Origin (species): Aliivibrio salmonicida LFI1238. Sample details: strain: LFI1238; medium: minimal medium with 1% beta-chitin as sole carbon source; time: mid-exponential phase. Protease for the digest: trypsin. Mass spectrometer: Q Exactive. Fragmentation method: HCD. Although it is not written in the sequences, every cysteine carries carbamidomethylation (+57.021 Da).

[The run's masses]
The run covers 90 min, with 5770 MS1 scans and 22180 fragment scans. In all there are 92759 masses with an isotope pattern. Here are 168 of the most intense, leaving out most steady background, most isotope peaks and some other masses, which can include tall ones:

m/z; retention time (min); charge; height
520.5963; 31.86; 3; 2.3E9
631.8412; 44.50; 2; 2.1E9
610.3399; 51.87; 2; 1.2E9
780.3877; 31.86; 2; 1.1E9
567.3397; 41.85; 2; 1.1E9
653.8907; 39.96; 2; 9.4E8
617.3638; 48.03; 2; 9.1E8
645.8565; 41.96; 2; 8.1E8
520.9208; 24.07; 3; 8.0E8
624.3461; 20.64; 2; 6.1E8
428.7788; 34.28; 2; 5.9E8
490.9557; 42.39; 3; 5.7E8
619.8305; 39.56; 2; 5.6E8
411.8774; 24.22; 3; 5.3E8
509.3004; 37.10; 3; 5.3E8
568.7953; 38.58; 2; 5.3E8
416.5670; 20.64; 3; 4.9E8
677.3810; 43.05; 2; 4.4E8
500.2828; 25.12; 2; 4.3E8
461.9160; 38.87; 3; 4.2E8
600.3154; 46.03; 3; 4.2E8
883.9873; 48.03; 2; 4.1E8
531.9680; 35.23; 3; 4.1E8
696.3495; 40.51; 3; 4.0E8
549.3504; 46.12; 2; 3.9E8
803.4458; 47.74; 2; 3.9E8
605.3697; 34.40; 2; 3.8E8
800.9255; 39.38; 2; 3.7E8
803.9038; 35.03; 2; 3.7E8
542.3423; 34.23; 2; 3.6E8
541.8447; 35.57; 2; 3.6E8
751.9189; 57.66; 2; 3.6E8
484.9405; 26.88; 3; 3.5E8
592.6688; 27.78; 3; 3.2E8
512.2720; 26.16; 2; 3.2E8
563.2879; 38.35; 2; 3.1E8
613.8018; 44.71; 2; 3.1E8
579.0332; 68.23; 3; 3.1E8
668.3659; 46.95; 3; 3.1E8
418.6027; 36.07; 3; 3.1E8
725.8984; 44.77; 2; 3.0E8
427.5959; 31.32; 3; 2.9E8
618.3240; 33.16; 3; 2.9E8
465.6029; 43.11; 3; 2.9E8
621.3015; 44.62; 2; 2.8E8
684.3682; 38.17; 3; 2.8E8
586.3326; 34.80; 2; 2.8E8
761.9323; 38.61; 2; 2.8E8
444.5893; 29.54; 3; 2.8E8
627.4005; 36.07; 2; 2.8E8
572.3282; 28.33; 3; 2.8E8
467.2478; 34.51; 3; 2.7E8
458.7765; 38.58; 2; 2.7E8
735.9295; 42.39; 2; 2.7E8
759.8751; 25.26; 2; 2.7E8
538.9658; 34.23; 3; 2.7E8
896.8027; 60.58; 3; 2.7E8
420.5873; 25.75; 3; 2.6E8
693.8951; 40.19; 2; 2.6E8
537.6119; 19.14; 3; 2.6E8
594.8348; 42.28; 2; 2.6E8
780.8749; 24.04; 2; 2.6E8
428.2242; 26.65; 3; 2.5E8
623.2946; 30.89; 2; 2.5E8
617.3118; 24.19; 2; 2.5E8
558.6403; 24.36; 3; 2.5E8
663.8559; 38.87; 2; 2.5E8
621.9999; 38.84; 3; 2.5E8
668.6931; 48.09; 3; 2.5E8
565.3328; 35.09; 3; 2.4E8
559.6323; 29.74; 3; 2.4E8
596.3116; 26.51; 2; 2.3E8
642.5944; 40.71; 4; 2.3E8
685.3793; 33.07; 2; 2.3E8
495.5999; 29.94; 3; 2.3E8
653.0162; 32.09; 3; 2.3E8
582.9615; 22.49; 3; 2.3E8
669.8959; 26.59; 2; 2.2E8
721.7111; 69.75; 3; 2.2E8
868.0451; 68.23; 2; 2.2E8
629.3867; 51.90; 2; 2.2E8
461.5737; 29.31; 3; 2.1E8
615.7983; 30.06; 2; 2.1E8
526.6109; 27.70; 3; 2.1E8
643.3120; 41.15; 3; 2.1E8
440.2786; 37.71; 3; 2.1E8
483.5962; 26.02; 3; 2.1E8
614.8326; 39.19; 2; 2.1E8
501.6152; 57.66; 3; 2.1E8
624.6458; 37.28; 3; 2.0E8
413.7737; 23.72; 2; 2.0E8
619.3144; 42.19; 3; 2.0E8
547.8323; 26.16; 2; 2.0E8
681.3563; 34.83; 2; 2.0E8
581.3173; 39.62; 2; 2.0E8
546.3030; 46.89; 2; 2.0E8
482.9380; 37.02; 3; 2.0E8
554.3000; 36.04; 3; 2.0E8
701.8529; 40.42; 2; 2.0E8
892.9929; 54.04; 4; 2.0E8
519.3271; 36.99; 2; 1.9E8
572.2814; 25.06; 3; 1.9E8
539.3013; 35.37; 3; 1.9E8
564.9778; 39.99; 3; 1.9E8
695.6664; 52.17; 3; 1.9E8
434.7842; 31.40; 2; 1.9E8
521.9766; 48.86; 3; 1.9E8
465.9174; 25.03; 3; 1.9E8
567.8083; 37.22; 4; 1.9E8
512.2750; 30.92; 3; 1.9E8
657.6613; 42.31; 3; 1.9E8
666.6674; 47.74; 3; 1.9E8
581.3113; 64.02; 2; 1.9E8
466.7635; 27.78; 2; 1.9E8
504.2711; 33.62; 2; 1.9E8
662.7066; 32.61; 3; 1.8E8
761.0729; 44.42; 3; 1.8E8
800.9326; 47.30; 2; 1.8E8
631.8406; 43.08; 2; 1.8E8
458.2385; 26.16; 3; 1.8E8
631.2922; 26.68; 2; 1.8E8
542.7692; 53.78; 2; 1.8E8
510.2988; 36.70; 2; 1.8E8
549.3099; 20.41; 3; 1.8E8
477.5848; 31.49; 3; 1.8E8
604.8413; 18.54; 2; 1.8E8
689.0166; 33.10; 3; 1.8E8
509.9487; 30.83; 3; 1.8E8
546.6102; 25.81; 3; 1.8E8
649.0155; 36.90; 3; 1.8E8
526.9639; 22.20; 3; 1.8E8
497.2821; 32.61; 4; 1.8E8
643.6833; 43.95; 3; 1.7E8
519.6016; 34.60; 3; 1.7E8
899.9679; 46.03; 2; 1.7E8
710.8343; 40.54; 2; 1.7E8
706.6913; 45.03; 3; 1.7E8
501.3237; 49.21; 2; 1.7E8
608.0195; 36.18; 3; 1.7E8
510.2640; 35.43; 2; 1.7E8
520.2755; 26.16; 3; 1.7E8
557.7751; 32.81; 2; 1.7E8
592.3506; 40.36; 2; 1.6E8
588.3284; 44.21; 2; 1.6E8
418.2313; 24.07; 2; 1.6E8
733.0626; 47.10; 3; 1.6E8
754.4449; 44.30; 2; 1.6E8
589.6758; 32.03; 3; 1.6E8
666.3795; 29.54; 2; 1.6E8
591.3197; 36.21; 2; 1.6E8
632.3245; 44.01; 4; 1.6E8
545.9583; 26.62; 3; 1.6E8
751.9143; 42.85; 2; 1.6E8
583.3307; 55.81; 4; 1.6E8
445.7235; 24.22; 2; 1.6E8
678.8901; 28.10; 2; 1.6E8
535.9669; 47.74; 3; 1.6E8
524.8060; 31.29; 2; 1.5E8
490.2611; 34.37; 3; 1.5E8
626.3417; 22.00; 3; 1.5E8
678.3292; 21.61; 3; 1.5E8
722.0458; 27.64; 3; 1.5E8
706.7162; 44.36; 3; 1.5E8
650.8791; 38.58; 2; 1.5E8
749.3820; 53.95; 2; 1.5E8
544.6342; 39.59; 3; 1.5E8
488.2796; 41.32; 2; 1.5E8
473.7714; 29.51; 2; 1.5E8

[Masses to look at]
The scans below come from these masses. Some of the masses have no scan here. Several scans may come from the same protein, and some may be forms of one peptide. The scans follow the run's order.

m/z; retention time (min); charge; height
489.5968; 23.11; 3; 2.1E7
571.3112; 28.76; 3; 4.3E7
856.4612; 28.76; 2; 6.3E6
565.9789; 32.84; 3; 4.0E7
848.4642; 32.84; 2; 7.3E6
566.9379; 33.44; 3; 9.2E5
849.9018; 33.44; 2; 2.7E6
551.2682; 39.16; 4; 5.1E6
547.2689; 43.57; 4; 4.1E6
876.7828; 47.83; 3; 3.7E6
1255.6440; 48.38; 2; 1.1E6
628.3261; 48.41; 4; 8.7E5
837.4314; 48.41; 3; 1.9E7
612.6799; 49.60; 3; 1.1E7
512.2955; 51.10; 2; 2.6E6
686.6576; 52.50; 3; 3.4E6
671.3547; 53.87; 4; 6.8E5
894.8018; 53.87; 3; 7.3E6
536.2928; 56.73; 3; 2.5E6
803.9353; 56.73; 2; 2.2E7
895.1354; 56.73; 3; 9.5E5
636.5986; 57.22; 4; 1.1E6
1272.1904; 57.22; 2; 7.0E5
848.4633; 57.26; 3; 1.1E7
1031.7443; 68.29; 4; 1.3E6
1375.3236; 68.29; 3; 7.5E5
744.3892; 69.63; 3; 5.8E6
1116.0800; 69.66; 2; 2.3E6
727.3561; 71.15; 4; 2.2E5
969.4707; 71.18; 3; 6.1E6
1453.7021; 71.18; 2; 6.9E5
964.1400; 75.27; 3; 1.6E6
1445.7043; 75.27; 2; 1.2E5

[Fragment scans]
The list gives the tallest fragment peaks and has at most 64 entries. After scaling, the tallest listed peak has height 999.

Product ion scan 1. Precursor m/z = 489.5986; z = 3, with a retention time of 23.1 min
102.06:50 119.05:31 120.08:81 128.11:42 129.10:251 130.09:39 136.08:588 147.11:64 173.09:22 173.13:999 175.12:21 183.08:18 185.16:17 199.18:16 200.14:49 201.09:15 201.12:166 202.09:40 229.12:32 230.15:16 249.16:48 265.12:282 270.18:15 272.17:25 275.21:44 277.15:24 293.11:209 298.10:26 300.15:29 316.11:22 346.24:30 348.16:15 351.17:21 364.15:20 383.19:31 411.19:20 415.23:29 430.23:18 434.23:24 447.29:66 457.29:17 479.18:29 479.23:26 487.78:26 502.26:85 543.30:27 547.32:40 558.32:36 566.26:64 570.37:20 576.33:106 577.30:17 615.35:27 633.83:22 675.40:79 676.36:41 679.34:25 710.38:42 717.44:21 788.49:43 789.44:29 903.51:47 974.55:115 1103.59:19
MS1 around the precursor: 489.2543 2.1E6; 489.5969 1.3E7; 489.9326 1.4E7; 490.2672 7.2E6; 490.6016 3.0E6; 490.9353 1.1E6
Explained peaks: {"imm(E)": 102.06, "y1-H2O": 129.10, "y1-NH3": 130.09, "imm(Y)": 136.08, "y1": 147.11, "TA internal": 173.09, "a2": 173.13, "EA-H2O internal": 183.08, "AK internal": 200.14, "EA internal": 201.09, "b2": 201.12, "DL internal": 229.12, "LY-CO internal": 249.16, "YE-CO internal": 265.12, "y2": 275.21, "LY internal": 277.15, "YE internal": 293.11, "EAD-H2O internal": 298.10, "ADL internal": 300.15, "EAD internal": 316.11, "y3": 346.24, "YEA internal": 364.15, "ETAK internal": 430.23, "y4": 447.29, "YEAD internal": 479.18, "y9++": 487.78, "y10-H2O++": 543.30, "y5-H2O": 558.32, "y5": 576.33, "y11++": 633.83, "y6": 675.40, "y7": 788.49, "y8": 903.51, "y9": 974.55, "y10": 1103.59}
Peptide: SLYEADLVETAKK (confidence 0.99)

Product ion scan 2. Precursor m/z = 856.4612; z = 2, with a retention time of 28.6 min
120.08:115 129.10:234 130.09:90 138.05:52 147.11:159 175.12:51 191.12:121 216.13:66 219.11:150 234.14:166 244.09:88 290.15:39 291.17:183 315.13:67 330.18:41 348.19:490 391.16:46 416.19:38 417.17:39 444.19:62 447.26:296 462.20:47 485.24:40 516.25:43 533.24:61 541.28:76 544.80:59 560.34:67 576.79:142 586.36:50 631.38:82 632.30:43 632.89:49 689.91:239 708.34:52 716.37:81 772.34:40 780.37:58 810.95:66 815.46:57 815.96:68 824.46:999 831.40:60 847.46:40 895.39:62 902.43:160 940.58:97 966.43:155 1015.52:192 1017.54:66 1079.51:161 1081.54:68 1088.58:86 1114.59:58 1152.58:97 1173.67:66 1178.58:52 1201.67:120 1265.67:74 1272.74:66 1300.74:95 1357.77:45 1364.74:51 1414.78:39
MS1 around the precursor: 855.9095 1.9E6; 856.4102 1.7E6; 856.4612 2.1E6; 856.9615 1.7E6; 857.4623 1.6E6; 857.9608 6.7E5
Explained peaks: {"y1-H2O": 129.10, "y1-NH3": 130.09, "y1": 147.11, "y2-H2O": 216.13, "y2": 234.14, "y3": 291.17, "y4-H2O": 330.18, "y4": 348.19, "y5": 447.26, "b10++": 541.28, "y6": 560.34, "b11++": 576.79, "y7": 631.38, "y13++": 632.89, "y14++": 689.91, "b7-CH4SO": 708.34, "b7": 772.34, "p-CH4SO++": 824.46, "p-H2O++": 847.46, "y10": 940.58, "b10": 1081.54, "b11-CH4SO": 1088.58, "b11": 1152.58, "b12-CH4SO": 1201.67, "b12": 1265.67, "b13-CH4SO": 1300.74, "b13": 1364.74, "b15-CH4SO": 1414.78}
Peptide: AM(ox)DNPARPLVAIVGGSK (confidence 0.99)
Apparently also in the isolation window: AFAGDAVIADNASVM(ox)SR (2+, m/z 855.91): y1 175.12, b2 219.11, b3 290.15, b5 462.20, b6 533.24, b7 632.30, y7 780.37, y8 895.39, y9 966.43, y10 1079.51, y11 1178.58

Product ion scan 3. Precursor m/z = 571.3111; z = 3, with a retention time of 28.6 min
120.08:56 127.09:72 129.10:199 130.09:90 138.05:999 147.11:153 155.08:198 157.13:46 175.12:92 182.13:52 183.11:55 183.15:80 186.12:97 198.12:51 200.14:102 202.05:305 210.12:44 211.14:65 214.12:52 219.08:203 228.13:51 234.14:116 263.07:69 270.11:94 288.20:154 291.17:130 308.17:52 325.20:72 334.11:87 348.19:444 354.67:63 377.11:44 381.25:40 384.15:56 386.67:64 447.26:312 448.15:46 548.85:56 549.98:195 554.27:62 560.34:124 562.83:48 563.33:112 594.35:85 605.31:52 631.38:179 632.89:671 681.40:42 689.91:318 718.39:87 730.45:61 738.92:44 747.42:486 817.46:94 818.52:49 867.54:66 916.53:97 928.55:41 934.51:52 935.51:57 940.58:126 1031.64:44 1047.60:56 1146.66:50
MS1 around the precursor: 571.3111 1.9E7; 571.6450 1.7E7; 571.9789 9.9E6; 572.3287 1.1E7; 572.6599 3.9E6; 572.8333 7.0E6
The same neutral mass as scan 2, in a different charge state and at about the same time. The peaks in common include scan 2's y3, y4, y5, y6, y7, y10, y13++ and y14++.
Explained peaks: {"y1-H2O": 129.10, "y1-NH3": 130.09, "y1": 147.11, "b2-CH4SO": 155.08, "PL-CO internal": 183.15, "PL internal": 211.14, "VGG internal": 214.12, "b2": 219.08, "y2": 234.14, "M(ox)D internal": 263.07, "b3-CH4SO": 270.11, "y3": 291.17, "PAR internal": 325.20, "b3": 334.11, "y4": 348.19, "M(ox)DN internal": 377.11, "PLVA internal": 381.25, "b4-CH4SO": 384.15, "b7++": 386.67, "y5": 447.26, "b4": 448.15, "y11++": 548.85, "p-CH4SO+++": 549.98, "y6": 560.34, "y7": 631.38, "y13++": 632.89, "y14-NH3++": 681.40, "y14++": 689.91, "y8": 730.45, "y15-NH3++": 738.92, "y15++": 747.42, "y10": 940.58}
Peptide: AM(ox)DNPARPLVAIVGGSK (confidence 0.99)

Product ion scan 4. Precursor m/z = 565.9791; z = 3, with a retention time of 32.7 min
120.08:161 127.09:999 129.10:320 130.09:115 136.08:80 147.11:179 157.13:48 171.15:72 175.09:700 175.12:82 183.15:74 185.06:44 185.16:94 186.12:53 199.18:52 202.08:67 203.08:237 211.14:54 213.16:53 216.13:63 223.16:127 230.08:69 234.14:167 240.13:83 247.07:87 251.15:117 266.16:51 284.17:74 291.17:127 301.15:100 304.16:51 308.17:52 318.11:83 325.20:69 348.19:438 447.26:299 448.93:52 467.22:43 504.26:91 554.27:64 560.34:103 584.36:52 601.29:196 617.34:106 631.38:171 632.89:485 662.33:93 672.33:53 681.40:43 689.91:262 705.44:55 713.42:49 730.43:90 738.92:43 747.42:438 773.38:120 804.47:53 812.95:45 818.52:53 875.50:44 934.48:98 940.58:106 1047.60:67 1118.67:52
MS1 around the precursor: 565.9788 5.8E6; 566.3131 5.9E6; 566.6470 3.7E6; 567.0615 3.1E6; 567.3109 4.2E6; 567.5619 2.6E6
Against scan 2, the neutral mass is about 15.99 Da lighter. Shared peaks include that scan's y3, y4, y5, y6, y7, y10, y13++ and y14++.
Explained peaks: {"y1-H2O": 129.10, "y1-NH3": 130.09, "y1": 147.11, "a2": 175.09, "PL-CO internal": 183.15, "LV-CO internal": 185.16, "GGS internal": 202.08, "b2": 203.08, "PL internal": 211.14, "LV internal": 213.16, "y2-H2O": 216.13, "DN internal": 230.08, "y2": 234.14, "MD internal": 247.07, "y3": 291.17, "VGGS internal": 301.15, "b3": 318.11, "PAR internal": 325.20, "y4": 348.19, "y5": 447.26, "y6": 560.34, "y12++": 584.36, "y7": 631.38, "y13++": 632.89, "y14-NH3++": 681.40, "y14++": 689.91, "y8-NH3": 713.42, "y15-NH3++": 738.92, "y15++": 747.42, "y16++": 812.95, "y10": 940.58}
Peptide: AMDNPARPLVAIVGGSK (confidence 0.99)

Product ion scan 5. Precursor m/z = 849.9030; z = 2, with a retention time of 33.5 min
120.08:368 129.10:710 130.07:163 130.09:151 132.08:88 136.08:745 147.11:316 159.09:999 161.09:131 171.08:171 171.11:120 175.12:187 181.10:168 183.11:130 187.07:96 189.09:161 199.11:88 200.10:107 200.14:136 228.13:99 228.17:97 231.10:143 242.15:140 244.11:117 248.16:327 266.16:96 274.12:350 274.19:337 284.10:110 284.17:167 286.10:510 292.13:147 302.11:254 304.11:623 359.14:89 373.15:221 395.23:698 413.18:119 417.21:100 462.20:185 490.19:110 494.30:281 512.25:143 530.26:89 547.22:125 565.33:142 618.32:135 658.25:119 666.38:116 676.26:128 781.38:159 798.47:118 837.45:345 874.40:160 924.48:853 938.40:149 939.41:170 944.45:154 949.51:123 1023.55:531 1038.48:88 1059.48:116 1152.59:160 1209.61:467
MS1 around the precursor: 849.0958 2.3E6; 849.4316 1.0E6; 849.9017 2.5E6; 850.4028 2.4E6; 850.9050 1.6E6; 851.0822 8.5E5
Explained peaks: {"imm(F)": 120.08, "y1-H2O": 129.10, "y1-NH3": 130.09, "y1": 147.11, "imm(W)": 159.09, "a2": 161.09, "b2-H2O": 171.08, "AV internal": 171.11, "GE internal": 187.07, "b2": 189.09, "WG internal": 244.11, "y2": 248.16, "DW-CO internal": 274.12, "b3-H2O": 286.10, "DW internal": 302.11, "b3": 304.11, "DWG internal": 359.14, "WGE internal": 373.15, "y3": 395.23, "a4": 462.20, "b4": 490.19, "y4": 494.30, "b5": 547.22, "y5": 565.33, "b6-H2O": 658.25, "y6": 666.38, "b6": 676.26, "y8": 837.45, "y9": 924.48, "y10": 1023.55, "y11": 1152.59, "y12": 1209.61}
Peptide: TSDWGEVSGNTAVFTK (confidence 0.99)

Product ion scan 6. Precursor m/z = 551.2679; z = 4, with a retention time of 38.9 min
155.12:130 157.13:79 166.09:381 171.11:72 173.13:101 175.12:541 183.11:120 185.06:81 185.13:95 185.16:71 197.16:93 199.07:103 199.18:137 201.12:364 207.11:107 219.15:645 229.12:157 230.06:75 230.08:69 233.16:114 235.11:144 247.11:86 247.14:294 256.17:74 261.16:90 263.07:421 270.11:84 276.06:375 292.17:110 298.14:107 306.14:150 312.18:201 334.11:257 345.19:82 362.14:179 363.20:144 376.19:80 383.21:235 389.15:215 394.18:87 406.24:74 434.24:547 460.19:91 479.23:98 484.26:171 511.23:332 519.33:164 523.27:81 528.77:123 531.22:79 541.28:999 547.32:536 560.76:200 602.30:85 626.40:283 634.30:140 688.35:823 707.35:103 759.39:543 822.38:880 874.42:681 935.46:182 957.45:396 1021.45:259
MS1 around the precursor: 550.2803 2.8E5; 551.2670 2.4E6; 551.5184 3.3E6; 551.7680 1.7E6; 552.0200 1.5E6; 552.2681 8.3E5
Explained peaks: {"AL-CO internal": 157.13, "y1": 175.12, "AL internal": 185.13, "DI-CO internal": 201.12, "YA-CO internal": 207.11, "FV-CO internal": 219.15, "DI internal": 229.12, "IF-CO internal": 233.16, "YA internal": 235.11, "VM(ox) internal": 247.11, "FV internal": 247.14, "AAL internal": 256.17, "IF internal": 261.16, "M(ox)D internal": 263.07, "CD internal": 276.06, "b2": 292.17, "YAA internal": 306.14, "y2": 312.18, "M(ox)DA internal": 334.11, "b3-H2O": 345.19, "VM(ox)D internal": 362.14, "b3": 363.20, "DIF internal": 376.19, "y3": 383.21, "LCD internal": 389.15, "FVM(ox) internal": 394.18, "a4": 406.24, "b4": 434.24, "ALCD internal": 460.19, "y9-CH4SO++": 479.23, "y4": 484.26, "y9++": 511.23, "a5": 519.33, "y5-H2O": 523.27, "y10-CH4SO++": 528.77, "y5": 541.28, "b5": 547.32, "y10++": 560.76, "y11-CH4SO++": 602.30, "y11++": 634.30, "y6": 688.35, "b6": 707.35, "y7": 759.39, "b7": 822.38, "y8": 874.42, "b8": 935.46, "y9-CH4SO": 957.45, "y9": 1021.45}
Peptide: KYAALCDIFVM(ox)DAFGTAHR (confidence 0.99)

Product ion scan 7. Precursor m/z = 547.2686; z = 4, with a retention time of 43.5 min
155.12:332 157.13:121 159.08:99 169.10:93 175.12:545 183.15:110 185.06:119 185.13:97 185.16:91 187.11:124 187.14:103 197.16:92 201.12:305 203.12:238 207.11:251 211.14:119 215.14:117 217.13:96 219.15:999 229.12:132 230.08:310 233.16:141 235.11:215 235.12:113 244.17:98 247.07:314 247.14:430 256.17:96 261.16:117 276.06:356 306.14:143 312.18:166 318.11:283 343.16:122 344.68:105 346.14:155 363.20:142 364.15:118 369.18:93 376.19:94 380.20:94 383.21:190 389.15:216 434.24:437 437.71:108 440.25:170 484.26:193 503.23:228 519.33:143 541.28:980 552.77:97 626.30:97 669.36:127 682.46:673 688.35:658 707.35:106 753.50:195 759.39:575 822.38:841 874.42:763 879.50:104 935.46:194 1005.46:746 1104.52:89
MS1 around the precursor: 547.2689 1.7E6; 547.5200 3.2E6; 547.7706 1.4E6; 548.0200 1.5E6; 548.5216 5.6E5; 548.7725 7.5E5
Relative to scan 6, this peptide measures about 16.00 Da lighter. The peaks in common include that scan's y1, y2, y3, y4, y5, y6, y7 and y8. Shifted by that mass, divided by the ion's charge: scan 6's y9 to 1005.46, y9++ to 503.23, y10++ to 552.77, y11++ to 626.30.
Explained peaks: {"AL-CO internal": 157.13, "GT internal": 159.08, "y1": 175.12, "AL internal": 185.13, "DI-CO internal": 201.12, "YA-CO internal": 207.11, "FV-CO internal": 219.15, "DI internal": 229.12, "IF-CO internal": 233.16, "YA internal": 235.11, "MD internal": 247.07, "FV internal": 247.14, "AAL internal": 256.17, "IF internal": 261.16, "CD internal": 276.06, "YAA internal": 306.14, "y2": 312.18, "MDA internal": 318.11, "y6++": 344.68, "VMD internal": 346.14, "b3": 363.20, "DIF internal": 376.19, "y7++": 380.20, "y3": 383.21, "LCD internal": 389.15, "b4": 434.24, "y8++": 437.71, "y4": 484.26, "y9++": 503.23, "y5": 541.28, "y10++": 552.77, "y11++": 626.30, "y6": 688.35, "b6": 707.35, "y7": 759.39, "b7": 822.38, "y8": 874.42, "b8": 935.46, "y9": 1005.46, "y10": 1104.52}
Peptide: KYAALCDIFVMDAFGTAHR (confidence 0.99)

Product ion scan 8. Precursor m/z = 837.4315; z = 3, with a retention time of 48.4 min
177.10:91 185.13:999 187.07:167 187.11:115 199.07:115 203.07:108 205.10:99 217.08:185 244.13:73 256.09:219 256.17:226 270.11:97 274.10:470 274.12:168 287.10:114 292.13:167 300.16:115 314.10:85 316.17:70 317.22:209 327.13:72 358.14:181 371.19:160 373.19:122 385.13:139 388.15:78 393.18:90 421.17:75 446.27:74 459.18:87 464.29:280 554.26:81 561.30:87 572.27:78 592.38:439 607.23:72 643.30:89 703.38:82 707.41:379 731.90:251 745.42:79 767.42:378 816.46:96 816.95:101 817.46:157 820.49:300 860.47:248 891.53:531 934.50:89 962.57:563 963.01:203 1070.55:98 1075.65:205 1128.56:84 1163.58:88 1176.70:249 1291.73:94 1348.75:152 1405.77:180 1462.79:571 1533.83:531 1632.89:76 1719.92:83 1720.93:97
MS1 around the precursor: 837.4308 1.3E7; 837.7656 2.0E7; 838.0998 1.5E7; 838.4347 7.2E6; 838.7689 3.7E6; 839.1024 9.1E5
Explained peaks: {"GF-CO internal": 177.10, "b2": 185.13, "AD internal": 187.07, "SV internal": 187.11, "SE-H2O internal": 199.07, "DS internal": 203.07, "GF internal": 205.10, "SE internal": 217.08, "DK internal": 244.13, "ADS-H2O internal": 256.09, "b3": 256.17, "ADS internal": 274.10, "GFS-H2O internal": 274.12, "GGGD internal": 287.10, "GFS internal": 292.13, "IAD internal": 300.16, "y3": 317.22, "b4": 371.19, "SEGF internal": 421.17, "y4-H2O": 446.27, "y4": 464.29, "y5": 592.38, "y14++": 703.38, "y6": 707.41, "y15++": 731.90, "y16++": 767.42, "y17++": 816.95, "y17++ isotope": 817.46, "y7": 820.49, "y18++": 860.47, "y8": 891.53, "y9": 962.57, "y22++": 1070.55, "y10": 1075.65, "y24++": 1163.58, "y11": 1176.70, "y12": 1291.73, "y13": 1348.75, "y14": 1405.77, "y15": 1462.79, "y16": 1533.83, "y17": 1632.89, "y18": 1719.92, "y18 isotope": 1720.93}
Peptide: AIADSEGFSVAGGGDTLAAIDKFGIK (confidence 0.99)

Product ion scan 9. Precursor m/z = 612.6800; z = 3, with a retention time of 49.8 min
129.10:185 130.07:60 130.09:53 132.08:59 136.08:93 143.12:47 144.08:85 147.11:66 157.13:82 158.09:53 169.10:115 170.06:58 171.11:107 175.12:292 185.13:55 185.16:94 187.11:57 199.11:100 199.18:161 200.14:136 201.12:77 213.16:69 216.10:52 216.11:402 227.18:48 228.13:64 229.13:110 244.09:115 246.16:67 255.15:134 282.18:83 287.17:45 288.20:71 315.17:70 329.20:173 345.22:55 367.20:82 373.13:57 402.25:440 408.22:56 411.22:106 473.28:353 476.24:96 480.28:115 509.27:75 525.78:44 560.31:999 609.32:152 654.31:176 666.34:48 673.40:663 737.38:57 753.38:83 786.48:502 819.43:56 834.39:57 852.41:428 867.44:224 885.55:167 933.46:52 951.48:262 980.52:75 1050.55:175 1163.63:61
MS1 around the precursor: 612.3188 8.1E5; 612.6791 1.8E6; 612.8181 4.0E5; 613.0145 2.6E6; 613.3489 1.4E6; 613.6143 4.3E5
Explained peaks: nothing assigned
Peptide: unknown

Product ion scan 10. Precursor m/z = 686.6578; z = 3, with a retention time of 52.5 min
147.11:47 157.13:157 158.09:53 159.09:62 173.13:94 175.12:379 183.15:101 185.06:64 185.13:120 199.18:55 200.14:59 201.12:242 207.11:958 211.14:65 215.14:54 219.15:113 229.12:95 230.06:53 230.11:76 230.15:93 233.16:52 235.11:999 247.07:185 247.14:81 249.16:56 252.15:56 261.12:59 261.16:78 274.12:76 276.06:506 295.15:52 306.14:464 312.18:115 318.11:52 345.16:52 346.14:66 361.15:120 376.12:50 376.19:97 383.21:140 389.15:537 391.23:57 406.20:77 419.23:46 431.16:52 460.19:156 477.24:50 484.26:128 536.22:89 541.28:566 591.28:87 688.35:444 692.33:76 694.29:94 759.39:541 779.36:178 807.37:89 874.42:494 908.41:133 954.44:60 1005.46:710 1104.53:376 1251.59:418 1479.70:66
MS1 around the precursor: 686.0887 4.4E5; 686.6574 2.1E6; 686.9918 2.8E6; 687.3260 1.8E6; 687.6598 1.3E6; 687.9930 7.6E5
Against scan 7, the neutral mass is about 128.09 Da lighter. Recurring here: that scan's y3, y4, y5, y6, y7, y8, y9 and y10. Shifted by that mass: that scan's b3 to 235.11 (b2 here), b4 to 306.14 (b3 here), b7 to 694.29 (b6 here), b8 to 807.37 (b7 here).
Explained peaks: {"AL-CO internal": 157.13, "y1-NH3": 158.09, "y1": 175.12, "AL internal": 185.13, "DI-CO internal": 201.12, "a2": 207.11, "FV-CO internal": 219.15, "DI internal": 229.12, "GTA internal": 230.11, "IF-CO internal": 233.16, "b2": 235.11, "MD internal": 247.07, "FV internal": 247.14, "IF internal": 261.16, "LC internal": 274.12, "CD internal": 276.06, "y2-NH3": 295.15, "b3": 306.14, "y2": 312.18, "MDA internal": 318.11, "ALC internal": 345.16, "VMD internal": 346.14, "DIF internal": 376.19, "y3": 383.21, "LCD internal": 389.15, "a4": 391.23, "b4": 419.23, "ALCD internal": 460.19, "y4": 484.26, "CDIF internal": 536.22, "y5": 541.28, "y6": 688.35, "b6": 694.29, "y7": 759.39, "b7": 807.37, "y8": 874.42, "b8": 954.44, "y9": 1005.46, "y10": 1104.53, "y11": 1251.59, "y13": 1479.70}
Peptide: YAALCDIFVMDAFGTAHR (confidence 0.99)

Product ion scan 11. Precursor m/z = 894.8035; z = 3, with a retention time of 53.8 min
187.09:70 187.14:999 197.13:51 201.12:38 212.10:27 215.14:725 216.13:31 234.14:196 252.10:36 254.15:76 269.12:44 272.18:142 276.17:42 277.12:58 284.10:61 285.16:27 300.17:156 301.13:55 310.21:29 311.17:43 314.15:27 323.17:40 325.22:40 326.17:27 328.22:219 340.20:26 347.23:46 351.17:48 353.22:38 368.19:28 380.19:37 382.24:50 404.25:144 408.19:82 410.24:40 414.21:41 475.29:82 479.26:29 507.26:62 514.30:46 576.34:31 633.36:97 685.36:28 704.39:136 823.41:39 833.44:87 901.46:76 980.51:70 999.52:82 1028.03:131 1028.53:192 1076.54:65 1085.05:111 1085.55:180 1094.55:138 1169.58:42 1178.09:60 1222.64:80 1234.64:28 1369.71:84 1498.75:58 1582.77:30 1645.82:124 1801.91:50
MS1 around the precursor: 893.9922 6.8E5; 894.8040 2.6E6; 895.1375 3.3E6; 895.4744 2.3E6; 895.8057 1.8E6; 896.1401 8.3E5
Explained peaks: {"a2": 187.14, "b2-H2O": 197.13, "IS internal": 201.12, "b2": 215.14, "y2-H2O": 216.13, "y2": 234.14, "GPV internal": 254.15, "NGP internal": 269.12, "LW-CO internal": 272.18, "FK internal": 276.17, "FE internal": 277.12, "LW internal": 300.17, "WN internal": 301.13, "b3-H2O": 310.21, "GPVG internal": 311.17, "b3": 328.22, "y3": 347.23, "PVGV internal": 353.22, "NGPV internal": 368.19, "y4": 404.25, "LWN internal": 414.21, "y5": 475.29, "b4": 514.30, "y6": 576.34, "y7": 633.36, "b6": 685.36, "y8": 704.39, "y15++": 823.41, "y9": 833.44, "y17++": 901.46, "y10": 980.51, "y19++": 999.52, "y20++": 1028.03, "y20++ isotope": 1028.53, "y11-H2O": 1076.54, "y21++": 1085.05, "y21++ isotope": 1085.55, "y11": 1094.55, "y22-NH3++": 1169.58, "y22++": 1178.09, "y12": 1222.64, "y23++": 1234.64, "y13": 1369.71, "y14": 1498.75, "y15": 1645.82, "y17": 1801.91}
Peptide: TILWNGPVGVFEFKNFEAGTAGISK (confidence 0.99)

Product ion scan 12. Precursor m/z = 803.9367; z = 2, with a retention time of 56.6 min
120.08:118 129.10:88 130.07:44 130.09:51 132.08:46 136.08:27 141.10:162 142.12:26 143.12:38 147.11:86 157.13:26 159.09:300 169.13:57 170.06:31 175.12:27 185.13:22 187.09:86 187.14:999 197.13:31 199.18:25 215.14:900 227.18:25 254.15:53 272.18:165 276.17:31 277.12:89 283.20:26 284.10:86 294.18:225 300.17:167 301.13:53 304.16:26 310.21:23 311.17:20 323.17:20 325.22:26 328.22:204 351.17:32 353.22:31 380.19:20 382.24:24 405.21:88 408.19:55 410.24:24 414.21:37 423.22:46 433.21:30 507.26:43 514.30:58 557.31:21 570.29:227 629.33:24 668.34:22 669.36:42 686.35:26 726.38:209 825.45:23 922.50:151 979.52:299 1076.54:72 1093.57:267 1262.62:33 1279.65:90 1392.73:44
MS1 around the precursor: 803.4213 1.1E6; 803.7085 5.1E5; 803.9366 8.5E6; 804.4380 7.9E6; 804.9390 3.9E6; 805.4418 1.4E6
Compared with scan 11, the neutral mass is about 1075.53 Da lighter. The peaks in common include that scan's b2, b3 and b4. Moved by the same mass: that scan's y12 to 147.11 (y1 here), y13 to 294.18 (y2 here), y14 to 423.22 (y3 here), y15 to 570.29 (y4 here), y17 to 726.38 (y6 here).
Explained peaks: {"imm(F)": 120.08, "y1-H2O": 129.10, "y1-NH3": 130.09, "y1": 147.11, "imm(W)": 159.09, "a2": 187.14, "b2-H2O": 197.13, "IL-CO internal": 199.18, "b2": 215.14, "IL internal": 227.18, "GPV internal": 254.15, "LW-CO internal": 272.18, "y2-H2O": 276.17, "FE internal": 277.12, "y2": 294.18, "LW internal": 300.17, "WN internal": 301.13, "GVF internal": 304.16, "b3-H2O": 310.21, "GPVG internal": 311.17, "b3": 328.22, "PVGV internal": 353.22, "y3-H2O": 405.21, "LWN internal": 414.21, "y3": 423.22, "GVFE internal": 433.21, "b4": 514.30, "y4": 570.29, "PVGVFE internal": 629.33, "b6-NH3": 668.34, "y5": 669.36, "y6": 726.38, "y7": 825.45, "y8": 922.50, "y9": 979.52, "y10-NH3": 1076.54, "y10": 1093.57, "y11-NH3": 1262.62, "y11": 1279.65, "y12": 1392.73}
Peptide: TILWNGPVGVFEFK (confidence 0.99)

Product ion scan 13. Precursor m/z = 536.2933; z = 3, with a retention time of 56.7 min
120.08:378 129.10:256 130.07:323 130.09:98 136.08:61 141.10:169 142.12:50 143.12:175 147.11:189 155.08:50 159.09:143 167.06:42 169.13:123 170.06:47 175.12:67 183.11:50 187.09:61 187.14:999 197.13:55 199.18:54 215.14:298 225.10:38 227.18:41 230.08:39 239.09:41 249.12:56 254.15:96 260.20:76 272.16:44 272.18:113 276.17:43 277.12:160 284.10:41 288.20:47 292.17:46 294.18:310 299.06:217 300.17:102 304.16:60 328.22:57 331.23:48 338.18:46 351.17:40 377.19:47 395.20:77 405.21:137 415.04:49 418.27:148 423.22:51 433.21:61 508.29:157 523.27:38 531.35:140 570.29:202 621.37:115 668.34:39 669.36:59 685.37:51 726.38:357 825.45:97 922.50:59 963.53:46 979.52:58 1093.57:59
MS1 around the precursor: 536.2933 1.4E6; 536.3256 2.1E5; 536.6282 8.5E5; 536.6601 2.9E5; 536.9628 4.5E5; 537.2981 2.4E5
Same neutral mass as scan 12, in a different charge state and at about the same time. Recurring here: scan 12's y3, y4, y5, y6, y7, y8, y9 and y10.
Explained peaks: {"imm(F)": 120.08, "y1-H2O": 129.10, "y1-NH3": 130.09, "y1": 147.11, "GP internal": 155.08, "imm(W)": 159.09, "a2": 187.14, "b2-H2O": 197.13, "IL-CO internal": 199.18, "b2": 215.14, "IL internal": 227.18, "FE-CO internal": 249.12, "GPV internal": 254.15, "LW-CO internal": 272.18, "y2-H2O": 276.17, "FE internal": 277.12, "y2": 294.18, "LW internal": 300.17, "GVF internal": 304.16, "b3": 328.22, "y3-H2O": 405.21, "y3": 423.22, "GVFE internal": 433.21, "y4": 570.29, "b6-NH3": 668.34, "y5": 669.36, "b6": 685.37, "y6": 726.38, "y7": 825.45, "y8": 922.50, "y9": 979.52, "y10": 1093.57}
Peptide: TILWNGPVGVFEFK (confidence 0.99)

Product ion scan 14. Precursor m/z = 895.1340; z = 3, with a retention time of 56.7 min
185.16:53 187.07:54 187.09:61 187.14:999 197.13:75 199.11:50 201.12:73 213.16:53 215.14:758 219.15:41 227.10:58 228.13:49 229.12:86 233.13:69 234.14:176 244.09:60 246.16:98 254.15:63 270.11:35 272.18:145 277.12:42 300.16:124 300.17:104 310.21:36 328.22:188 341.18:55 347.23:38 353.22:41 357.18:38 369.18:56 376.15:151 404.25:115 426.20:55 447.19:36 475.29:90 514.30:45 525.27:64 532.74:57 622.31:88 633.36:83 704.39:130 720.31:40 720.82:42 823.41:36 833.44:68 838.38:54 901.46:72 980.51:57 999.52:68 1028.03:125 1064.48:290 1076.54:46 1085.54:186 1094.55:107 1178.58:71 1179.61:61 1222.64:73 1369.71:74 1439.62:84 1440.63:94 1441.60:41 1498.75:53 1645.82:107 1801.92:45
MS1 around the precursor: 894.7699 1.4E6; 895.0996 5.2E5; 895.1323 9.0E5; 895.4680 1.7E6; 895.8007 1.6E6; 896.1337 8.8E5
Against scan 11, the neutral mass is about 0.99 Da heavier. Shared peaks include scan 11's y13, y14, y15, y15++, y17, y17++, y19++ and y20++. Moved by the same mass, divided by the ion's charge: that scan's y21++ to 1085.54, y22++ to 1178.58.
Explained peaks: {"a2": 187.14, "b2-H2O": 197.13, "IS internal": 201.12, "b2": 215.14, "y2": 234.14, "GPV internal": 254.15, "N(deam)GP internal": 270.11, "LW-CO internal": 272.18, "FE internal": 277.12, "LW internal": 300.17, "b3-H2O": 310.21, "b3": 328.22, "y3": 347.23, "PVGV internal": 353.22, "N(deam)GPV internal": 369.18, "y4": 404.25, "y5": 475.29, "b4": 514.30, "y7": 633.36, "y8": 704.39, "y15++": 823.41, "y9": 833.44, "y17++": 901.46, "y10": 980.51, "y19++": 999.52, "y20++": 1028.03, "y11-H2O": 1076.54, "y21++": 1085.54, "y11": 1094.55, "y22++": 1178.58, "y12": 1222.64, "y13": 1369.71, "y14": 1498.75, "y15": 1645.82, "y17": 1801.92}
Peptide: TILWN(deam)GPVGVFEFKNFEAGTAGISK (confidence 0.99)

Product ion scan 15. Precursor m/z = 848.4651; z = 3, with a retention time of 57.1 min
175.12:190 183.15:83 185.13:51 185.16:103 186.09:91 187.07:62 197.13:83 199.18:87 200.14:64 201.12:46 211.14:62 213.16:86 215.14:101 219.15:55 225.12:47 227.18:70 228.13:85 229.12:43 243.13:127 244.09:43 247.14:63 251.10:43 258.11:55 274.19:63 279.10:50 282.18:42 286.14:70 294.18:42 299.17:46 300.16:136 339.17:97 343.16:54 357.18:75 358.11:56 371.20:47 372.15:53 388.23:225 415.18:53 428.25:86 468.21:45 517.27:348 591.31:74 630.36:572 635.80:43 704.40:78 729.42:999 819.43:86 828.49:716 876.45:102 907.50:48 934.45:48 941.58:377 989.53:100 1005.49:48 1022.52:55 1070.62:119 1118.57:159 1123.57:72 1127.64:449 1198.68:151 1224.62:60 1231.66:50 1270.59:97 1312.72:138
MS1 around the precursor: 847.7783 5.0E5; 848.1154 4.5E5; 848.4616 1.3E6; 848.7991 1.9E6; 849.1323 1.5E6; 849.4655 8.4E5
Explained peaks: {"y1": 175.12, "b2": 185.13, "LV-CO internal": 185.16, "NA internal": 186.09, "GE internal": 187.07, "AK internal": 200.14, "LD-CO internal": 201.12, "LV internal": 213.16, "LE-CO internal": 215.14, "LE-H2O internal": 225.12, "LN internal": 228.13, "LD internal": 229.12, "LE internal": 243.13, "EN internal": 244.09, "DY-CO internal": 251.10, "AGE internal": 258.11, "y2": 274.19, "DY internal": 279.10, "LDG internal": 286.14, "LNA internal": 299.17, "GLE internal": 300.16, "ELN-H2O internal": 339.17, "ENV internal": 343.16, "ELN internal": 357.18, "y3-NH3": 371.20, "NAGE internal": 372.15, "y3": 388.23, "DGLE internal": 415.18, "b4": 428.25, "y4": 517.27, "b5": 591.31, "y5": 630.36, "b6": 704.40, "y6": 729.42, "b7": 819.43, "y7": 828.49, "b8": 876.45, "y8": 941.58, "b9": 989.53, "y9": 1070.62, "b10": 1118.57, "y10": 1127.64, "y11": 1198.68, "b11": 1231.66, "y12": 1312.72}
Peptide: LAKDYLDGLELNAGELVVLENVR (confidence 0.99)

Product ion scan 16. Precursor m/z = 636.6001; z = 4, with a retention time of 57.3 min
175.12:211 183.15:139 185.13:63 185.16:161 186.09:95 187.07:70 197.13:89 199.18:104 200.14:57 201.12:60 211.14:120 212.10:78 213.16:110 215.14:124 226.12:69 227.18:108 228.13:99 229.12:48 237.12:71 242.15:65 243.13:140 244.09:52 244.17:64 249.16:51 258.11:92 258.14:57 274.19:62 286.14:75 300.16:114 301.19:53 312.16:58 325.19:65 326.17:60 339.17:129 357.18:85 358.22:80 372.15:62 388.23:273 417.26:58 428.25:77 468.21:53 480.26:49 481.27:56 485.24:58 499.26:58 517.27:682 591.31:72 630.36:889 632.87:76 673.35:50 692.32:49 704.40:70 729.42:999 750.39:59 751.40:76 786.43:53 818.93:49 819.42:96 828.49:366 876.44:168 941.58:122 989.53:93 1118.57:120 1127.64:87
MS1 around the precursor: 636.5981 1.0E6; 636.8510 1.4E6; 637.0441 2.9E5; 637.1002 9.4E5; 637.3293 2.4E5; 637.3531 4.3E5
Same neutral mass as scan 15, at another charge and at about the same time. The peaks in common include that scan's y2, y3, y4, y5, y6, y7, y8 and y10.
Explained peaks: {"y1": 175.12, "b2": 185.13, "LV-CO internal": 185.16, "NA internal": 186.09, "GE internal": 187.07, "AK internal": 200.14, "LD-CO internal": 201.12, "LV internal": 213.16, "LE-CO internal": 215.14, "LN internal": 228.13, "LD internal": 229.12, "LE internal": 243.13, "EN internal": 244.09, "AGE internal": 258.11, "y2": 274.19, "LDG internal": 286.14, "GLE internal": 300.16, "ELN-H2O internal": 339.17, "ELN internal": 357.18, "NAGE internal": 372.15, "y3": 388.23, "b4": 428.25, "y4-H2O": 499.26, "y4": 517.27, "b5": 591.31, "y5": 630.36, "b12++": 673.35, "b6": 704.40, "y6": 729.42, "b7": 819.42, "y7": 828.49, "b8": 876.44, "y8": 941.58, "b9": 989.53, "b10": 1118.57, "y10": 1127.64}
Peptide: LAKDYLDGLELNAGELVVLENVR (confidence 0.99)

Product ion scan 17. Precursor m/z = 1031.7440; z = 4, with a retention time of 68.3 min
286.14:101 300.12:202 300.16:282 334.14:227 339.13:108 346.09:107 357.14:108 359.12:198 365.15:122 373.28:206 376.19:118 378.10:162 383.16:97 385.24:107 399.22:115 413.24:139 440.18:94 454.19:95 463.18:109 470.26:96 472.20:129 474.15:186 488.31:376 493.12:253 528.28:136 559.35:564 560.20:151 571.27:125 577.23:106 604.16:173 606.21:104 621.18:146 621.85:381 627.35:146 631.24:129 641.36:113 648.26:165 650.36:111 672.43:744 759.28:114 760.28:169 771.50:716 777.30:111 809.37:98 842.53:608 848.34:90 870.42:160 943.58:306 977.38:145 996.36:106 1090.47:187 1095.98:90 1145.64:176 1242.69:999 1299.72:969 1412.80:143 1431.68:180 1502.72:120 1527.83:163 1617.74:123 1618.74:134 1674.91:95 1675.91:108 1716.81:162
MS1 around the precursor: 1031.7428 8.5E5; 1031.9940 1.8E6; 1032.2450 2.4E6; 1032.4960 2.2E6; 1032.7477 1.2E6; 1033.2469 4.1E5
Explained peaks: {"VAD internal": 286.14, "PDS internal": 300.12, "LAD internal": 300.16, "b3": 334.14, "DDD internal": 346.09, "GPDS internal": 357.14, "DEN internal": 359.12, "y3": 373.28, "IFD internal": 376.19, "DDM(ox) internal": 378.10, "TAVL internal": 385.24, "VLAD internal": 399.22, "b4": 463.18, "PDSTA internal": 472.20, "QDDD internal": 474.15, "y4": 488.31, "DDDM(ox) internal": 493.12, "y5": 559.35, "b5-NH3": 560.20, "PDSTAV internal": 571.27, "b5": 577.23, "y12++": 621.85, "b6-NH3": 631.24, "y13-H2O++": 641.36, "b6": 648.26, "y13++": 650.36, "y6": 672.43, "b7-NH3": 760.28, "y7": 771.50, "b7": 777.30, "b15++": 809.37, "y8": 842.53, "b8": 848.34, "y9": 943.58, "b9": 977.38, "b10": 1090.47, "y11": 1145.64, "y12": 1242.69, "y13": 1299.72, "y14": 1412.80, "b13": 1431.68, "b14": 1502.72, "y15": 1527.83, "b15": 1617.74, "b15 isotope": 1618.74, "y16": 1674.91, "y16 isotope": 1675.91, "b16": 1716.81}
Peptide: AFDENAEAEIKNVADVQDDDM(ox)IFDLGPDSTAVLADIIK (confidence 0.99)

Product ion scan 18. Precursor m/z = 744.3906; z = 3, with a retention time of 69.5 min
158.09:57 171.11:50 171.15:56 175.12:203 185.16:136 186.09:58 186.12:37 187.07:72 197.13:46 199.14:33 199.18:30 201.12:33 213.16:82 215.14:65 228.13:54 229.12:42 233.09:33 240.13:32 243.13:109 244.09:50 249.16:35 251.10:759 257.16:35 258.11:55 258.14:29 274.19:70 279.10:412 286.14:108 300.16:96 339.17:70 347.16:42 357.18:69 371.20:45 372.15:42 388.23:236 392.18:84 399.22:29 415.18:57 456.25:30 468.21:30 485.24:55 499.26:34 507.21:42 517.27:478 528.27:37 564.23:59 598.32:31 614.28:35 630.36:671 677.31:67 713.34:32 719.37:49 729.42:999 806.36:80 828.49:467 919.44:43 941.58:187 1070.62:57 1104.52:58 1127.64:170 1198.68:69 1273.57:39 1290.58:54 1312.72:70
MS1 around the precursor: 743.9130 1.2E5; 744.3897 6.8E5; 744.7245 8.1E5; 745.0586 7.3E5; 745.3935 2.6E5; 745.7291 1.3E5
Against scan 16, the neutral mass is about 312.22 Da lighter. The peaks in common include that scan's y2, y3, y4, y5, y6, y7, y8 and y10. Shifted by that mass: that scan's b5 to 279.10 (b2 here), b6 to 392.18 (b3 here), b7 to 507.21 (b4 here), b8 to 564.23 (b5 here), b9 to 677.31 (b6 here).
Explained peaks: {"y1-NH3": 158.09, "GL internal": 171.11, "VV-CO internal": 171.15, "y1": 175.12, "LV-CO internal": 185.16, "NA internal": 186.09, "GE internal": 187.07, "VV internal": 199.14, "LD-CO internal": 201.12, "LV internal": 213.16, "LE-CO internal": 215.14, "LN internal": 228.13, "LD internal": 229.12, "LE internal": 243.13, "EN internal": 244.09, "a2": 251.10, "y2-NH3": 257.16, "AGE internal": 258.11, "y2": 274.19, "b2": 279.10, "LDG internal": 286.14, "GLE internal": 300.16, "ELN-H2O internal": 339.17, "ELN internal": 357.18, "y3-NH3": 371.20, "NAGE internal": 372.15, "y3": 388.23, "b3": 392.18, "LDGL internal": 399.22, "DGLE internal": 415.18, "VLEN internal": 456.25, "y4-H2O": 499.26, "b4": 507.21, "y4": 517.27, "b5": 564.23, "y5": 630.36, "b6": 677.31, "y6": 729.42, "b7": 806.36, "y7": 828.49, "b8": 919.44, "y8": 941.58, "y9": 1070.62, "b10": 1104.52, "y10": 1127.64, "y11": 1198.68, "b12-NH3": 1273.57, "b12": 1290.58, "y12": 1312.72}
Peptide: DYLDGLELNAGELVVLENVR (confidence 0.99)

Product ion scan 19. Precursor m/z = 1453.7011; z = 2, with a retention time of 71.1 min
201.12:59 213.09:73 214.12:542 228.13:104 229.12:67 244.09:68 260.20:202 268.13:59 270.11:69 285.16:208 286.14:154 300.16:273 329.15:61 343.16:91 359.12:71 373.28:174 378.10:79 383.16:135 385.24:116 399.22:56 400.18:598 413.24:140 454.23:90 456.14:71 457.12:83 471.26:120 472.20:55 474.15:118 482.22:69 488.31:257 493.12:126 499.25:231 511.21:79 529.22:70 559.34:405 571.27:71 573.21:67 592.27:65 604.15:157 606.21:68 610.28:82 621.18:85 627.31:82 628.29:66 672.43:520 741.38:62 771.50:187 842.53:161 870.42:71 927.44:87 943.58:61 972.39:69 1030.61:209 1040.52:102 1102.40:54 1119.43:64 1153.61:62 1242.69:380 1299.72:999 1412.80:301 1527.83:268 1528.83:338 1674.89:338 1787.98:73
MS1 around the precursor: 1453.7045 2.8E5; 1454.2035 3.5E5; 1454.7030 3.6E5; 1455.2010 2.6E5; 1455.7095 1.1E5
Against scan 17, the neutral mass is about 1217.56 Da lighter. Recurring here: scan 17's y7, y8, y9, y12, y13, y14, y15 and y16. Shifted by that mass: that scan's b13 to 214.12 (b2 here), b14 to 285.16 (b3 here), b15 to 400.18 (b4 here), b16 to 499.25 (b5 here).
Explained peaks: {"DL-CO internal": 201.12, "PD internal": 213.09, "b2": 214.12, "VQ internal": 228.13, "DL internal": 229.12, "QD internal": 244.09, "y2": 260.20, "b3-NH3": 268.13, "GPD internal": 270.11, "b3": 285.16, "VAD internal": 286.14, "LAD internal": 300.16, "DVQ internal": 343.16, "QDD internal": 359.12, "y3": 373.28, "DDM(ox) internal": 378.10, "b4-NH3": 383.16, "TAVL internal": 385.24, "VLAD internal": 399.22, "b4": 400.18, "LADI internal": 413.24, "a5": 471.26, "PDSTA internal": 472.20, "QDDD internal": 474.15, "b5-NH3": 482.22, "y4": 488.31, "DDDM(ox) internal": 493.12, "b5": 499.25, "y5": 559.34, "PDSTAV internal": 571.27, "b6-NH3": 610.28, "b6": 627.31, "y6": 672.43, "y7": 771.50, "y8": 842.53, "y9": 943.58, "b9": 972.39, "y10": 1030.61, "b10-NH3": 1102.40, "b10": 1119.43, "y12": 1242.69, "y13": 1299.72, "y14": 1412.80, "y15": 1527.83, "y15 isotope": 1528.83, "y16": 1674.89, "y17": 1787.98}
Peptide: NVADVQDDDM(ox)IFDLGPDSTAVLADIIK (confidence 0.99)

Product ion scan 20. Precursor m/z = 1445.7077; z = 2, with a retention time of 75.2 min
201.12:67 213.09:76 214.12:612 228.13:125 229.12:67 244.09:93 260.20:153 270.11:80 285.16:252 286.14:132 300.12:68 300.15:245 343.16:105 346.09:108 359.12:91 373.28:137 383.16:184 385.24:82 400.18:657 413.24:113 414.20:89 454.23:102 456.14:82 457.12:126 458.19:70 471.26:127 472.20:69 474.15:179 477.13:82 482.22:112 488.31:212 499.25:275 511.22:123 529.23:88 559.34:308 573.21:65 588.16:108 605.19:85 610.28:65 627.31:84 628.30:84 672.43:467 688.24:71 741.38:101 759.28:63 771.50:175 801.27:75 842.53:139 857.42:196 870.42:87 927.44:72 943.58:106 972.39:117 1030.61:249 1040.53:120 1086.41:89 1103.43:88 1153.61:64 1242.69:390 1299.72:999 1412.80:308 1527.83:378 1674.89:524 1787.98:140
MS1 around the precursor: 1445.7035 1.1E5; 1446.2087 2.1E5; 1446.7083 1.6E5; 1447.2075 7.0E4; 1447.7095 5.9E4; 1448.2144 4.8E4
Compared with scan 19, the neutral mass is about 15.99 Da lighter. Recurring here: that scan's y9, y10, y12, y13, y14, y15, y16 and y17. Shifted by that mass: that scan's b10 to 1103.43.
Explained peaks: {"DL-CO internal": 201.12, "PD internal": 213.09, "b2": 214.12, "VQ internal": 228.13, "DL internal": 229.12, "QD internal": 244.09, "y2": 260.20, "GPD internal": 270.11, "b3": 285.16, "VAD internal": 286.14, "PDS internal": 300.12, "LAD internal": 300.15, "DVQ internal": 343.16, "DDD internal": 346.09, "QDD internal": 359.12, "y3": 373.28, "b4-NH3": 383.16, "TAVL internal": 385.24, "b4": 400.18, "LADI internal": 413.24, "ADVQ internal": 414.20, "DVQD internal": 458.19, "a5": 471.26, "PDSTA internal": 472.20, "QDDD internal": 474.15, "DDDM internal": 477.13, "b5-NH3": 482.22, "y4": 488.31, "b5": 499.25, "y5": 559.34, "b6-NH3": 610.28, "b6": 627.31, "y6": 672.43, "y7": 771.50, "y8": 842.53, "y9": 943.58, "b9": 972.39, "y10": 1030.61, "b10-NH3": 1086.41, "b10": 1103.43, "y12": 1242.69, "y13": 1299.72, "y14": 1412.80, "y15": 1527.83, "y16": 1674.89, "y17": 1787.98}
Peptide: NVADVQDDDMIFDLGPDSTAVLADIIK (confidence 0.99)

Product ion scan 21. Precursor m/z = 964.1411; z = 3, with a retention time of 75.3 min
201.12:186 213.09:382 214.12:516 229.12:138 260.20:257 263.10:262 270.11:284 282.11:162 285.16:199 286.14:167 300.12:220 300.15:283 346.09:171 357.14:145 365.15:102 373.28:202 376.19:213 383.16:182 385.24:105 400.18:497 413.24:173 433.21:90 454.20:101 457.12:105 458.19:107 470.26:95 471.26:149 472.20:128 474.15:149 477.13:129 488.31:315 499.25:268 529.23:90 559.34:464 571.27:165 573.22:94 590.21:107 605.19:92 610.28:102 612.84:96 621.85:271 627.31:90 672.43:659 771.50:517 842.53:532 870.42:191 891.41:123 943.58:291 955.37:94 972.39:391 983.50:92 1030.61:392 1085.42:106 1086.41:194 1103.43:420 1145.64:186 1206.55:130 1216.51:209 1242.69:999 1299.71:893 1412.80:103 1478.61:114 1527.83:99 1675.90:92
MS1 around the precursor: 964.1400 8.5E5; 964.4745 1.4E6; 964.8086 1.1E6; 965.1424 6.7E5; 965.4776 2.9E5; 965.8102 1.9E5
Same neutral mass as scan 20, in a different charge state and at about the same time. Shared peaks include that scan's y7, y8, y9, y10, y12, y13, y14 and y15.
Explained peaks: {"DL-CO internal": 201.12, "PD internal": 213.09, "b2": 214.12, "DL internal": 229.12, "y2": 260.20, "FD internal": 263.10, "GPD internal": 270.11, "PDS-H2O internal": 282.11, "b3": 285.16, "VAD internal": 286.14, "PDS internal": 300.12, "LAD internal": 300.15, "DDD internal": 346.09, "GPDS internal": 357.14, "y3": 373.28, "IFD internal": 376.19, "b4-NH3": 383.16, "TAVL internal": 385.24, "b4": 400.18, "LADI internal": 413.24, "FDLG internal": 433.21, "DVQD internal": 458.19, "a5": 471.26, "PDSTA internal": 472.20, "QDDD internal": 474.15, "DDDM internal": 477.13, "y4": 488.31, "b5": 499.25, "y5": 559.34, "PDSTAV internal": 571.27, "b6-NH3": 610.28, "y12-H2O++": 612.84, "y12++": 621.85, "b6": 627.31, "y6": 672.43, "y7": 771.50, "y8": 842.53, "y9": 943.58, "b9-NH3": 955.37, "b9": 972.39, "y10": 1030.61, "b10-H2O": 1085.42, "b10-NH3": 1086.41, "b10": 1103.43, "y11": 1145.64, "b11": 1216.51, "y12": 1242.69, "y13": 1299.71, "y14": 1412.80, "b13": 1478.61, "y15": 1527.83}
Peptide: NVADVQDDDMIFDLGPDSTAVLADIIK (confidence 0.99)

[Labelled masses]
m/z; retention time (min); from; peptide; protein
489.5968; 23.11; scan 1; SLYEADLVETAKK; pgk
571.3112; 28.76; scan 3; AM(ox)DNPARPLVAIVGGSK; pgk
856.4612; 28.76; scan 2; AM(ox)DNPARPLVAIVGGSK; pgk
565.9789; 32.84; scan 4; AMDNPARPLVAIVGGSK; pgk
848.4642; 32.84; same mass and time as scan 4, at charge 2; AMDNPARPLVAIVGGSK; pgk
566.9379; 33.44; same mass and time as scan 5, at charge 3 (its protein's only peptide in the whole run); TSDWGEVSGNTAVFTK; Cadherin-like domain-containing protein (B6EQ41) (rests on one peptide)
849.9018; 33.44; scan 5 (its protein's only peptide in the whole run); TSDWGEVSGNTAVFTK; Cadherin-like domain-containing protein (B6EQ41) (rests on one peptide)
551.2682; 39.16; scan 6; KYAALCDIFVM(ox)DAFGTAHR; pgk
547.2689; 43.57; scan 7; KYAALCDIFVMDAFGTAHR; pgk
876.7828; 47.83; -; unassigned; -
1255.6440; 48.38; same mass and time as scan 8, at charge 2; AIADSEGFSVAGGGDTLAAIDKFGIK; pgk
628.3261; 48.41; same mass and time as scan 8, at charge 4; AIADSEGFSVAGGGDTLAAIDKFGIK; pgk
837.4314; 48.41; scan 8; AIADSEGFSVAGGGDTLAAIDKFGIK; pgk
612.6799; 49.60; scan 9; unassigned; -
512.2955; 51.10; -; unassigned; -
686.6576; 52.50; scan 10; YAALCDIFVMDAFGTAHR; pgk
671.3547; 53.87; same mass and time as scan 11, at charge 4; TILWNGPVGVFEFKNFEAGTAGISK; pgk
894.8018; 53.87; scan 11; TILWNGPVGVFEFKNFEAGTAGISK; pgk
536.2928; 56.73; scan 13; TILWNGPVGVFEFK; pgk
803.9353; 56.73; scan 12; TILWNGPVGVFEFK; pgk
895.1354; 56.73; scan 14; TILWN(deam)GPVGVFEFKNFEAGTAGISK; pgk
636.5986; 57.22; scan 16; LAKDYLDGLELNAGELVVLENVR; pgk
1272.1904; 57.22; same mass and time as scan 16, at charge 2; LAKDYLDGLELNAGELVVLENVR; pgk
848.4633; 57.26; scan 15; LAKDYLDGLELNAGELVVLENVR; pgk
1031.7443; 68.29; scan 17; AFDENAEAEIKNVADVQDDDM(ox)IFDLGPDSTAVLADIIK; pgk
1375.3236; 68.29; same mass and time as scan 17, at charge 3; AFDENAEAEIKNVADVQDDDM(ox)IFDLGPDSTAVLADIIK; pgk
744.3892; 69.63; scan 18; DYLDGLELNAGELVVLENVR; pgk
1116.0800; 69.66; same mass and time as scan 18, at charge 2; DYLDGLELNAGELVVLENVR; pgk
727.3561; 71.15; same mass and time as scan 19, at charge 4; NVADVQDDDM(ox)IFDLGPDSTAVLADIIK; pgk
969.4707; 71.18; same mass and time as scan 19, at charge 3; NVADVQDDDM(ox)IFDLGPDSTAVLADIIK; pgk
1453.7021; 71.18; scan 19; NVADVQDDDM(ox)IFDLGPDSTAVLADIIK; pgk
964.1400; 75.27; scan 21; NVADVQDDDMIFDLGPDSTAVLADIIK; pgk
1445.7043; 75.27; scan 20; NVADVQDDDMIFDLGPDSTAVLADIIK; pgk

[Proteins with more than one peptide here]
- Scans 1, 2, 3, 4, 6, 7, 8, 10, 11, 12, 13, 14, 15, 16, 17, 18, 19, 20 and 21: 11 peptides of Phosphoglycerate kinase (pgk, B6EMW2). These scans cover residues 91-113, 128-146, 177-193, 232-244, 262-299 and 303-353 of its 387 residues.